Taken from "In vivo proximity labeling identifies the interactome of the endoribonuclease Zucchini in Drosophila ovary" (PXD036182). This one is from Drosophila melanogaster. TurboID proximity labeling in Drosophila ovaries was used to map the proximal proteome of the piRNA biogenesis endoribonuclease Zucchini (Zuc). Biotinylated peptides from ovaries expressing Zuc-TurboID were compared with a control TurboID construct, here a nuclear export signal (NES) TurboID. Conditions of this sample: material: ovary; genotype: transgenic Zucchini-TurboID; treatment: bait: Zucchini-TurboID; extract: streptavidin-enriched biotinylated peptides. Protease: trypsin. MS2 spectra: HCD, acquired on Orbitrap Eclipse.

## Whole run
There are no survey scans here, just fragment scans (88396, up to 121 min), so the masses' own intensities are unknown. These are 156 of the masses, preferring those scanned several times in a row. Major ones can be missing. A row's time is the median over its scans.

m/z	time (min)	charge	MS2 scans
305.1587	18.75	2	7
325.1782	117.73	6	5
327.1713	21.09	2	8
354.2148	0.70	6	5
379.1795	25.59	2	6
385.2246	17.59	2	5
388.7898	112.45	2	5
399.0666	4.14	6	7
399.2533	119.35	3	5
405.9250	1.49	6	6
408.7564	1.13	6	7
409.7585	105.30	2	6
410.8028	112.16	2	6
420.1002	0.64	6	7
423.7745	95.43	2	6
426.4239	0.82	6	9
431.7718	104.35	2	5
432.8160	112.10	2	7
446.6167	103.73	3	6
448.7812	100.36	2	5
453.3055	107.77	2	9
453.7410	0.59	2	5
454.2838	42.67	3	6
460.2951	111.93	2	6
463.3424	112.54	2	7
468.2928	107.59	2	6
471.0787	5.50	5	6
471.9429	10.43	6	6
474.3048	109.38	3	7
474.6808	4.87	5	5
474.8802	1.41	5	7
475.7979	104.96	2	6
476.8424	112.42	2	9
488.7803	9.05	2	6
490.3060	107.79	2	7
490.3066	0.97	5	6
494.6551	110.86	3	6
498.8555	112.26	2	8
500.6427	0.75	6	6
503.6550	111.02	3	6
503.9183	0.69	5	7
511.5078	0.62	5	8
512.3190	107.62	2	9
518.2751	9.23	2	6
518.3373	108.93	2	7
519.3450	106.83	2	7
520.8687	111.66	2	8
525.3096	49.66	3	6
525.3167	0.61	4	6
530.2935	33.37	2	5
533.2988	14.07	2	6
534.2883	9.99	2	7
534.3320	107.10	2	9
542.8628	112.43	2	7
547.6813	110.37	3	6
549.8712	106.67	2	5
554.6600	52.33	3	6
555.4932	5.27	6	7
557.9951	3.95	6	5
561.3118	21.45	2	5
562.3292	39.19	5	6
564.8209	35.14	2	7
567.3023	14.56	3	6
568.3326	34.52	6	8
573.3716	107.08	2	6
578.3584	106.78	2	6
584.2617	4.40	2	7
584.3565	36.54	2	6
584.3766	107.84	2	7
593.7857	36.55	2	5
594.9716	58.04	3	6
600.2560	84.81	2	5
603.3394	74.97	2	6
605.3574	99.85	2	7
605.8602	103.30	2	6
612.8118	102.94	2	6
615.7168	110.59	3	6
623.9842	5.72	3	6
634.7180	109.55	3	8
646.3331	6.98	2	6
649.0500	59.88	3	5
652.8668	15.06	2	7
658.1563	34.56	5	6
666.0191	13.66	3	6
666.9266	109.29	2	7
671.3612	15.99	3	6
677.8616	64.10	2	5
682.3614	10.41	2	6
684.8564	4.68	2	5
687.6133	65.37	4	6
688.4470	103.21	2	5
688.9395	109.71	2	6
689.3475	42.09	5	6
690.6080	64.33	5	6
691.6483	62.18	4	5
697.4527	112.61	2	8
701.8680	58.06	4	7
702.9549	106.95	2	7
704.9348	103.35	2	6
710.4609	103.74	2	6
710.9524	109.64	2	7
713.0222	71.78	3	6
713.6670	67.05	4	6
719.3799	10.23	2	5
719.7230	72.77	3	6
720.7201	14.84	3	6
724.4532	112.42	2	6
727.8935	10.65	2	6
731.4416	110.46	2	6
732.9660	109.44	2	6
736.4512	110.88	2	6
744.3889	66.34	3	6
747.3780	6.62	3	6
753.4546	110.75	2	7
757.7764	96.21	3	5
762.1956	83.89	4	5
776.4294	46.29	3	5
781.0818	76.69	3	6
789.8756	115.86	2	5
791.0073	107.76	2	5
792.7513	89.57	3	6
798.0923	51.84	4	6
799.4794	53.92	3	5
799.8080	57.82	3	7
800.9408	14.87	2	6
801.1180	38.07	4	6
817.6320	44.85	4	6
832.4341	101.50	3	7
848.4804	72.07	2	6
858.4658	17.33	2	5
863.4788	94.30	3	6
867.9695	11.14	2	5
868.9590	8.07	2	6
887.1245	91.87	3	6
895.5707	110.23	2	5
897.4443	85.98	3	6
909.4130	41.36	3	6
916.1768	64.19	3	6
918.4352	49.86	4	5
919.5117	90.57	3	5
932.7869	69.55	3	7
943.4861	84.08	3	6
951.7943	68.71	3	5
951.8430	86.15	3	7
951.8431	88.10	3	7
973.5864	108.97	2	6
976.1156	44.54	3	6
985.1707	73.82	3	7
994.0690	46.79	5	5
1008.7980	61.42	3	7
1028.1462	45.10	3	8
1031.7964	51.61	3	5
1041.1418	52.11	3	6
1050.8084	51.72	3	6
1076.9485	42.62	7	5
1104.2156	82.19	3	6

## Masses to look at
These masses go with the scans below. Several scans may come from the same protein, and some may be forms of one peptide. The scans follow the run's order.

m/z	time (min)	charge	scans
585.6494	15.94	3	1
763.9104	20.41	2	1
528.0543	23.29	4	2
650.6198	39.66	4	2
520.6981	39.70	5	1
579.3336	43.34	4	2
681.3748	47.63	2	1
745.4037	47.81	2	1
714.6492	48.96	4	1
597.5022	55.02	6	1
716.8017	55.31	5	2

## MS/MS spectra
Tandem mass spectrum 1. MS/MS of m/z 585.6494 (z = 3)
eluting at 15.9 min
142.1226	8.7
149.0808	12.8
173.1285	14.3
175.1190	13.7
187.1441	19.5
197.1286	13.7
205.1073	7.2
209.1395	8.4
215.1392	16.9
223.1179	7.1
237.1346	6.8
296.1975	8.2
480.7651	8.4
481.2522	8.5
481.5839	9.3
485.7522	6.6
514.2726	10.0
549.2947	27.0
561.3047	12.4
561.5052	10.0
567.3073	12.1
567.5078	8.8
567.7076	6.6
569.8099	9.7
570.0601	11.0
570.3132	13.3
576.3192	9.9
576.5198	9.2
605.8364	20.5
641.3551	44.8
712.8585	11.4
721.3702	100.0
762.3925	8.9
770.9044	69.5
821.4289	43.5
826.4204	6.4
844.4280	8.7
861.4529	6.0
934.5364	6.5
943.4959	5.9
Shortlist:
* LTVC[+57.0215]ALHVTQTARER (99%)
Peak assignments: y12++ 721.37, y13++ 770.90, y11++ 641.36, y14++ 821.43, y9++ 549.29, y10++ 605.84, a2+ 187.14, b2+ 215.14, b2-H2O+ 197.13, y1+ 175.12, y12-NH3++ 712.86, y4-NH3+ 514.27, y12+++ iso1 481.58, y13-NH3++ 762.39, y7-NH3+ 844.43, y12+++ 481.25, internal HV-CO 209.14, y8++ 480.77, b3-H2O+ 296.20, internal HV 237.13, y7+ 861.45, y8-NH3+ 943.50

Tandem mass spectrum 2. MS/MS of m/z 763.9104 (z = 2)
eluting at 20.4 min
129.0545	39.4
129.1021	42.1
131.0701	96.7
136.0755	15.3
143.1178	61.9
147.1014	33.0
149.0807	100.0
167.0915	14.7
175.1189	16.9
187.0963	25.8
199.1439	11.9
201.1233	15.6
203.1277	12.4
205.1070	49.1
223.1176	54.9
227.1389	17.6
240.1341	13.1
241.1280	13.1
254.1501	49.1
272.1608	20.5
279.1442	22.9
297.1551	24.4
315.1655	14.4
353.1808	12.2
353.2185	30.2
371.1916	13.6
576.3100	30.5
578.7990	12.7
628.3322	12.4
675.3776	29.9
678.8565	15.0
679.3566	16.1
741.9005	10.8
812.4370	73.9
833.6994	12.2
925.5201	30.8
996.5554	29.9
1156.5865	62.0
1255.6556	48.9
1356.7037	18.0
Shortlist:
* [+57.0215]-LTVC[+57.0215]ALHVTQTAR (75%)
Peak assignments: y7+ 812.44, y10+ 1156.59, a1+ 143.12, b2-H2O+ 254.15, y11+ 1255.66, y8+ 925.52, y5+ 576.31, b3-H2O+ 353.22, y6+ 675.38, y9+ 996.56, b2+ 272.16, y12+ 1356.70, y1+ 175.12, y12++ iso1 679.36, internal TV 201.12, y12++ 678.86, y10++ 578.80, y11++ 628.33

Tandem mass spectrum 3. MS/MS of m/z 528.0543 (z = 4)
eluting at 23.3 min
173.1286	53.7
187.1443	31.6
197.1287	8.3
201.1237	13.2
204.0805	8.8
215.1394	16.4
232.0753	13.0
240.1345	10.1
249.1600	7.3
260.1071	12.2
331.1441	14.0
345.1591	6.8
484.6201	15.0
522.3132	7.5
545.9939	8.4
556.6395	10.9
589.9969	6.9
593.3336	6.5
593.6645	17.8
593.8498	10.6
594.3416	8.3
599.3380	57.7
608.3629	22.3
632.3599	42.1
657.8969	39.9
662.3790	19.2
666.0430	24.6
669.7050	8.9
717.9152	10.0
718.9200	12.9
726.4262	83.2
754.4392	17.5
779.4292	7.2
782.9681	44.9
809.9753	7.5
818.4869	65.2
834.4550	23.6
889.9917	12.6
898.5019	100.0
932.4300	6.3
Against scan 1, the neutral mass is about 354.26 Da heavier. Recurring here: that scan's b2+. Shifted by that mass, divided by the ion's charge: scan 1's y8++ to 657.90 (y11++ here), y9++ to 726.43 (y12++ here), y10++ to 782.97 (y13++ here), y11++ to 818.49 (y14++ here), y12++ to 898.50 (y15++ here).
Shortlist:
* LTVC[+57.0215]ALHVTQTARERILK (99%)
Peak assignments: y15++ 898.50, y12++ 726.43, y14++ 818.49, y15+++ 599.34, internal TV-CO 173.13, y13++ 782.97, y16+++ 632.36, y11++ 657.90, y3++ 187.14, y17+++ 666.04, y10++ 608.36, b2+ 215.14, y12+++ 484.62, internal VC[+57.0215]A 331.14, internal TV 201.12, internal C[+57.0215]A 232.08, y15-NH3++ 889.99, internal VC[+57.0215] 260.11, y12-NH3++ 717.92, internal C[+57.0215]A-CO 204.08, y14+++ 545.99, b2-H2O+ 197.13, y14-NH3++ 809.98, y13+++ 522.31, internal C[+57.0215]AL 345.16

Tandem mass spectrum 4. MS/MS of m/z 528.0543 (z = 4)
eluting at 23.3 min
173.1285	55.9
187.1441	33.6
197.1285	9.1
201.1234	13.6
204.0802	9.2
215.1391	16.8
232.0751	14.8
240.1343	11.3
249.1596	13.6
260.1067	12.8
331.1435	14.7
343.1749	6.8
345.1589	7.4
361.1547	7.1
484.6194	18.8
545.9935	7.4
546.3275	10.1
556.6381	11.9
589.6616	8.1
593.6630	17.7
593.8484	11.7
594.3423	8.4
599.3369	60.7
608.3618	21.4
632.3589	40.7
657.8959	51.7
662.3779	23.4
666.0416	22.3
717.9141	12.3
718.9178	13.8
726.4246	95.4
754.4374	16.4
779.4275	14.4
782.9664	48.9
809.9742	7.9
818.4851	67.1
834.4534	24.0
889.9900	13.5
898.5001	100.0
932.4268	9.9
The same precursor as scan 3 and at about the same time. Recurring here: that scan's y12+++, y13++, y14++, y14+++, y15++, y15+++, y16+++ and y17+++.
Shortlist:
* LTVC[+57.0215]ALHVTQTARERILK (99%)
Peak assignments: y15++ 898.50, y12++ 726.42, y14++ 818.49, y15+++ 599.34, internal TV-CO 173.13, y11++ 657.90, y13++ 782.97, y16+++ 632.36, y3++ 187.14, y17+++ 666.04, y10++ 608.36, y12+++ 484.62, b2+ 215.14, internal C[+57.0215]A 232.08, internal VC[+57.0215]A 331.14, internal TV 201.12, y15-NH3++ 889.99, internal VC[+57.0215] 260.11, y12-NH3++ 717.91, y14+++ iso1 546.33, internal C[+57.0215]A-CO 204.08, b2-H2O+ 197.13, y14-NH3++ 809.97, y14+++ 545.99, internal C[+57.0215]AL 345.16, internal TVC[+57.0215] 361.15

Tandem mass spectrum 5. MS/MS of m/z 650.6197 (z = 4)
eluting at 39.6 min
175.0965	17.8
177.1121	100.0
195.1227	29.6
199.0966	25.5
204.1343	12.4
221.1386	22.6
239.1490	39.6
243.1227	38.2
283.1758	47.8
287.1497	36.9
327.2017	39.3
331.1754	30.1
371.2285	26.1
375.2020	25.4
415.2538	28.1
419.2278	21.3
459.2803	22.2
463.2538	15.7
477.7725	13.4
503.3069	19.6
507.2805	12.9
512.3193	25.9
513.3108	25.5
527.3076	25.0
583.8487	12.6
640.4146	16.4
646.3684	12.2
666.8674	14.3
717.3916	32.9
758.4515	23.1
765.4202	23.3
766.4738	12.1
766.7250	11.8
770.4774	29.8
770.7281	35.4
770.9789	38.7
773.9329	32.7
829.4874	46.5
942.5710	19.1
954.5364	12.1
Shortlist:
* ERILKAGGEVLTFDQLALRSPTGK (90%)
Peak assignments: y8+ 829.49, y13++ 717.39, y14++ 773.93, b4+ 512.32, b10++ 527.31, b14++ 765.42, y7+ 758.45, y9+ 942.57, b5+ 640.41, y12++ 666.87, b9++ 477.77, b11++ 583.85, y2+ 204.13, precursor-NH3++++ 646.37, b9+ 954.54

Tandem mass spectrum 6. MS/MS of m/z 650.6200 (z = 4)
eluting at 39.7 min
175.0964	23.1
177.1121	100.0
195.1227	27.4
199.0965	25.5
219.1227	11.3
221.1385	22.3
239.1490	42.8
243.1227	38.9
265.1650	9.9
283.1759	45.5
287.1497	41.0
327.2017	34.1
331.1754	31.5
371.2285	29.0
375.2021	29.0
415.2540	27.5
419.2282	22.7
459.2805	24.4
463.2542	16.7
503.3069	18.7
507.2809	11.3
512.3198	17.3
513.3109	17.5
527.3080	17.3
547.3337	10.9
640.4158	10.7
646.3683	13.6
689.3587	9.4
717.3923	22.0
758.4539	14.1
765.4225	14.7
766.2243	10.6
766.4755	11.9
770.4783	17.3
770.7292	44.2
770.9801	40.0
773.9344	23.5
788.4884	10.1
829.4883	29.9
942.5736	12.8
Same precursor as scan 5 and at about the same time. Recurring here: scan 5's b5+, b10++, b14++, y7+, y8+, y9+, y13++ and y14++.
Shortlist:
* ERILKAGGEVLTFDQLALRSPTGK (90%)
Peak assignments: y8+ 829.49, y14++ 773.93, y13++ 717.39, b4+ 512.32, b10++ 527.31, b14++ 765.42, y7+ 758.45, precursor-NH3++++ 646.37, y9+ 942.57, b5+ 640.42

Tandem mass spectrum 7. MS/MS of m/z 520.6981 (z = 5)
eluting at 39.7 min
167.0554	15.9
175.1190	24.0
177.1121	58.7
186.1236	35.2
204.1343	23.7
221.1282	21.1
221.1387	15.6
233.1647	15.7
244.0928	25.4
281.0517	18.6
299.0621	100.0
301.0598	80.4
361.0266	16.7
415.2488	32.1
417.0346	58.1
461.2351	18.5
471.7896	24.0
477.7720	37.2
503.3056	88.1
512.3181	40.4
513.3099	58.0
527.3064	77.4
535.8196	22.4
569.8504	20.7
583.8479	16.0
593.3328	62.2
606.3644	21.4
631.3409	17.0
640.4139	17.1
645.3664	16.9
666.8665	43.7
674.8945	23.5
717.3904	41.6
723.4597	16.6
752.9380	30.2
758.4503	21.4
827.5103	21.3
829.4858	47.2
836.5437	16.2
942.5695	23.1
The same neutral mass as scan 6, in a different charge state and at about the same time. Shared peaks include scan 6's b4+, b5+, b10++, y7+, y8+, y9+ and y13++.
Shortlist:
* ERILKAGGEVLTFDQLALRSPTGK (99%)
Peak assignments: b10++ 527.31, y11++ 593.33, y8+ 829.49, y12++ 666.87, y13++ 717.39, b4+ 512.32, b9++ 477.77, y2-H2O+ 186.12, y8++ 415.25, internal DQ 244.09, y9++ 471.79, y2+ 204.13, y9+ 942.57, y10++ 535.82, y7+ 758.45, b5+ 640.41, y6+ 645.37, b11++ 583.85

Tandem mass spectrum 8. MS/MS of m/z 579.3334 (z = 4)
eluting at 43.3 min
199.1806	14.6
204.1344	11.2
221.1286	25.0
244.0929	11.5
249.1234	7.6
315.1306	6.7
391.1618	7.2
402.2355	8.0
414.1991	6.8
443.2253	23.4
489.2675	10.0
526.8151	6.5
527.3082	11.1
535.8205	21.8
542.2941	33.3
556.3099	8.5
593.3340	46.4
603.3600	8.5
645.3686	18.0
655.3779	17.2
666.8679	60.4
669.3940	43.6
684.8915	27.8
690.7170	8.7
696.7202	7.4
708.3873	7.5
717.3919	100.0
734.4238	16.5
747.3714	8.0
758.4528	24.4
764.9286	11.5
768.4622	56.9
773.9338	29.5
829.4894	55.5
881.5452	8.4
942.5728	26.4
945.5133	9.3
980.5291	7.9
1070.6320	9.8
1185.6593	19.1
Compared with scan 5, the neutral mass is about 285.15 Da lighter. The peaks in common include scan 5's y2+, y7+, y8+, y9+, y12++, y13++ and y14++. Moved by the same mass: scan 5's b9+ to 669.39 (b7+ here).
Shortlist:
* ILKAGGEVLTFDQLALRSPTGK (99%)
Peak assignments: y13++ 717.39, y12++ 666.87, b8+ 768.46, y8+ 829.49, y11++ 593.33, b7+ 669.39, y14++ 773.93, y9+ 942.57, internal TF-CO 221.13, y7+ 758.45, y10++ 535.82, y11+ 1185.66, y6+ 645.37, a2+ 199.18, internal DQ 244.09, y14-H2O++ 764.93, y2+ 204.13, y10-NH3++ 527.31, y5+ 489.27, y10+ 1070.63, b9+ 881.55, y4+ 402.24, y19++ 980.53, internal TF 249.12, y13-H2O++ 708.39, y20+++ 696.72, internal FDQ 391.16, internal AGGE 315.13, y10-H2O++ 526.82

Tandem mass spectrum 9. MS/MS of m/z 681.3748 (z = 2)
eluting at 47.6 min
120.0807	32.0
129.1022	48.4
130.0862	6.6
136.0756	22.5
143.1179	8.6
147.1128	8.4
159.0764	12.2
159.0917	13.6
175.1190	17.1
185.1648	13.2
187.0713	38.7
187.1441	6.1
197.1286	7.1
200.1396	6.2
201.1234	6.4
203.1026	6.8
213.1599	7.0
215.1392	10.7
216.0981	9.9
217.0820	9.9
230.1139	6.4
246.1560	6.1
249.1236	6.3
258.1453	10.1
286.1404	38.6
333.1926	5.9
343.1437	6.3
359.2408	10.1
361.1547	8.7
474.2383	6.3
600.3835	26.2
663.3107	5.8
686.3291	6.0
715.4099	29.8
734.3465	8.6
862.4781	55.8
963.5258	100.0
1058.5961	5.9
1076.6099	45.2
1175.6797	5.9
Shortlist:
* GEVLTFDQLALR (99%)
Peak assignments: y8+ 963.53, y7+ 862.48, y9+ 1076.61, b2+ 187.07, b3+ 286.14, imm. F 120.08, y6+ 715.41, y5+ 600.38, y1+ 175.12, internal VL-CO 185.16, a2+ 159.08, internal LT 215.14, y3+ 359.24, a3+ 258.15, internal LT-H2O 197.13, internal VL 213.16, internal TF 249.12, internal LT-CO 187.14, y9-H2O+ 1058.60, y10+ 1175.68

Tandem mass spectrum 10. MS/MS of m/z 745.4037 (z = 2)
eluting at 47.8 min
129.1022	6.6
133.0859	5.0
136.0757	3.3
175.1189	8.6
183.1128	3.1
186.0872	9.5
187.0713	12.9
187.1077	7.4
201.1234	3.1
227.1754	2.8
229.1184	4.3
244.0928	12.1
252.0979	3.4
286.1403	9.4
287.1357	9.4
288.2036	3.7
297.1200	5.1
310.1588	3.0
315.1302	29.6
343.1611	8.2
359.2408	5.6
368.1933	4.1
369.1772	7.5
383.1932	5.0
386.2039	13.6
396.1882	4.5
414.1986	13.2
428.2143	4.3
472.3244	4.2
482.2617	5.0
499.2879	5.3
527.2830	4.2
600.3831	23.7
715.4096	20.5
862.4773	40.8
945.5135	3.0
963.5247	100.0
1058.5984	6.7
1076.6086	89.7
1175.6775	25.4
Compared with scan 9, this peptide measures about 128.06 Da heavier. Recurring here: scan 9's y1+, y3+, y5+, y6+, y7+, y8+, y9+ and y10+. Shifted by that mass: scan 9's b2+ to 315.13 (b4+ here), b3+ to 414.20 (b5+ here).
Shortlist:
* AGGEVLTFDQLALR (99%)
Peak assignments: y8+ 963.52, y9+ 1076.61, y7+ 862.48, b4+ 315.13, y10+ 1175.68, y5+ 600.38, y6+ 715.41, a5+ 386.20, b5+ 414.20, internal GE 187.07, internal DQ 244.09, b3+ 186.09, a4+ 287.14, internal GEV 286.14, y1+ 175.12, internal GGEV 343.16, y9-H2O+ 1058.60, y3+ 359.24, a6+ 499.29, b4-H2O+ 297.12, y8++ 482.26, b5-H2O+ 396.19, internal DQLA 428.21, internal EV 229.12, y4+ 472.32, b6+ 527.28, y2+ 288.20, internal EV-CO 201.12, y8-H2O+ 945.51

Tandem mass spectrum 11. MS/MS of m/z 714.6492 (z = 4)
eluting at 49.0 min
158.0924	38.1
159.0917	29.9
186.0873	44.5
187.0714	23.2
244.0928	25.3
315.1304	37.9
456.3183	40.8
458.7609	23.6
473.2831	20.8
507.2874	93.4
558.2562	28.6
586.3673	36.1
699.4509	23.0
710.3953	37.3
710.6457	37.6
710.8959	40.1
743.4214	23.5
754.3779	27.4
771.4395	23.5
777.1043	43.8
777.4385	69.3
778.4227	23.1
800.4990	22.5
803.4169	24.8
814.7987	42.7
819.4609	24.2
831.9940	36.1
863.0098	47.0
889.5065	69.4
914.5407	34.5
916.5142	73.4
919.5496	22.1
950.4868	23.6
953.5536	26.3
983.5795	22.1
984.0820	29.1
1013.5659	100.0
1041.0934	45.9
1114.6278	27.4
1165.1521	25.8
Compared with scan 10, the neutral mass is about 1365.77 Da heavier. Recurring here: scan 10's b3+ and b4+. Shifted by that mass, divided by the ion's charge: scan 10's y8++ to 1165.15 (y21++ here).
Shortlist:
* AGGEVLTFDQLALRSPTGKNTLLLQGR (99%)
Peak assignments: y21+++ iso1 777.44, y16++ 863.01, y19++ 1041.09, b3+ 186.09, y21+++ 777.10, y22+++ 814.80, precursor-NH3++++ iso2 710.90, a3+ 158.09, b4+ 315.13, precursor-NH3++++ iso1 710.65, precursor-NH3++++ 710.40, y5+ 586.37, y8+ 914.54, y18++ iso1 984.08, y20++ 1114.63, y21++ 1165.15, internal GGE 244.09, y20+++ 743.42, y6+ 699.45, y7+ 800.50, y17++ 919.55, y18++ 983.58, y4+ 473.28
Likely interfering peptide: NAGVLPHVQKSWYTVMGAGARGYKWAEVNVPPYAEPVIK [z=6] - y4+ 456.32, y7+ 819.46, y8+ 916.51, y9+ 1013.57

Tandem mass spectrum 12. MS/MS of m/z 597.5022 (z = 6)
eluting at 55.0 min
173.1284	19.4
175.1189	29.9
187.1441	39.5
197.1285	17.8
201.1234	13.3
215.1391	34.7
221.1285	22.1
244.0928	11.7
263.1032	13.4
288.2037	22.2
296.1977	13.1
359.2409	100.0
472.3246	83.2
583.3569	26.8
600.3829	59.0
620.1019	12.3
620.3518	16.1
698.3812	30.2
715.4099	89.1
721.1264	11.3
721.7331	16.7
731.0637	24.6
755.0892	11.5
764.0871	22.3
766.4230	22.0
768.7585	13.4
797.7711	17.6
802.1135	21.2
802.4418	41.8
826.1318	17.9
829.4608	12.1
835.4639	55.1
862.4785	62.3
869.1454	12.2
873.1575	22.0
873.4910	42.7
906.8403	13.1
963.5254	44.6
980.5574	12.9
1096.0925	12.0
Compared with scan 10, this peptide measures about 2090.18 Da heavier. The peaks in common include scan 10's y1+, y2+, y3+, y4+, y5+, y6+, y7+ and y8+.
Shortlist:
* LTVC[+57.0215]ALHVTQTARERILKAGGEVLTFDQLALR (90%)
Peak assignments: y3+ 359.24, y6+ 715.41, y4+ 472.32, y7+ 862.48, y5+ 600.38, b23+++ 835.46, y8+ 963.53, b24+++ iso1 873.49, b22+++ 802.44, a2+ 187.14, b2+ 215.14, y6-NH3+ 698.38, y1+ 175.12, y5-NH3+ 583.36, y2+ 288.20, b24+++ 873.16, internal TV-CO 173.13, b2-H2O+ 197.13, internal FD 263.10, internal TV 201.12, b3-H2O+ 296.20, b25+++ 906.84, internal DQ 244.09

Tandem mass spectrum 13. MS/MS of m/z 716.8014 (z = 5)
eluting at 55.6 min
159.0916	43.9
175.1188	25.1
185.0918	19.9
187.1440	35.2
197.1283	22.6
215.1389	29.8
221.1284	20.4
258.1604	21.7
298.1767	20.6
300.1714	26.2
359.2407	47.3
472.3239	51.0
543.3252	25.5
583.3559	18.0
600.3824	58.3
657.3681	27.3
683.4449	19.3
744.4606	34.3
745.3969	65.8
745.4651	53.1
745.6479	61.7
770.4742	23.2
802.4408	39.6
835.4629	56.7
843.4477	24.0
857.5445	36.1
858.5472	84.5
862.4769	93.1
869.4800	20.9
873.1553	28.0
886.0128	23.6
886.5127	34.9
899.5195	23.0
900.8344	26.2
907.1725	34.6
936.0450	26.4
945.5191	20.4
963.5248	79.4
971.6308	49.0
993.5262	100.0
The same neutral mass as scan 12, in a different charge state. The peaks in common include that scan's b23+++, b24+++, y1+, y3+, y4+, y5+, y7+ and y8+.
Shortlist:
* LTVC[+57.0215]ALHVTQTARERILKAGGEVLTFDQLALR (90%)
Peak assignments: y7+ 862.48, y8+ 963.52, y14++ 745.40, y5+ 600.38, b23+++ 835.46, y4+ 472.32, y3+ 359.24, b22+++ 802.44, a2+ 187.14, b2+ 215.14, b24+++ 873.16, y1+ 175.12, b2-H2O+ 197.13, y8-H2O+ 945.52, y5-NH3+ 583.36

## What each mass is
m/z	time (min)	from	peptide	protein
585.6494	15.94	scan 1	LTVC[+57.0215]ALHVTQTARER	RpL18
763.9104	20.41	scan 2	[+57.0215]-LTVC[+57.0215]ALHVTQTAR (uncertain)	RpL18, if the peptide is right
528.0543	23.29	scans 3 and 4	LTVC[+57.0215]ALHVTQTARERILK	RpL18
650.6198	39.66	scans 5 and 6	ERILKAGGEVLTFDQLALRSPTGK	RpL18
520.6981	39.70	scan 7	ERILKAGGEVLTFDQLALRSPTGK	RpL18
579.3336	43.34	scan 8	ILKAGGEVLTFDQLALRSPTGK	RpL18
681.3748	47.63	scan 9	GEVLTFDQLALR	RpL18
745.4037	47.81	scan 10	AGGEVLTFDQLALR	RpL18
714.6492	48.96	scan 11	AGGEVLTFDQLALRSPTGKNTLLLQGR	RpL18
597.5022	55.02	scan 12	LTVC[+57.0215]ALHVTQTARERILKAGGEVLTFDQLALR	RpL18
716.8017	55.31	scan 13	LTVC[+57.0215]ALHVTQTARERILKAGGEVLTFDQLALR	RpL18

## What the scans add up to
- Scans 1, 3, 4, 5, 6, 7, 8, 9, 10, 11, 12 and 13: 8 peptides of Large ribosomal subunit protein eL18 (RpL18, Q9VS34). These scans cover residues 98-142 of its 188 residues. Scan 2 may belong here too.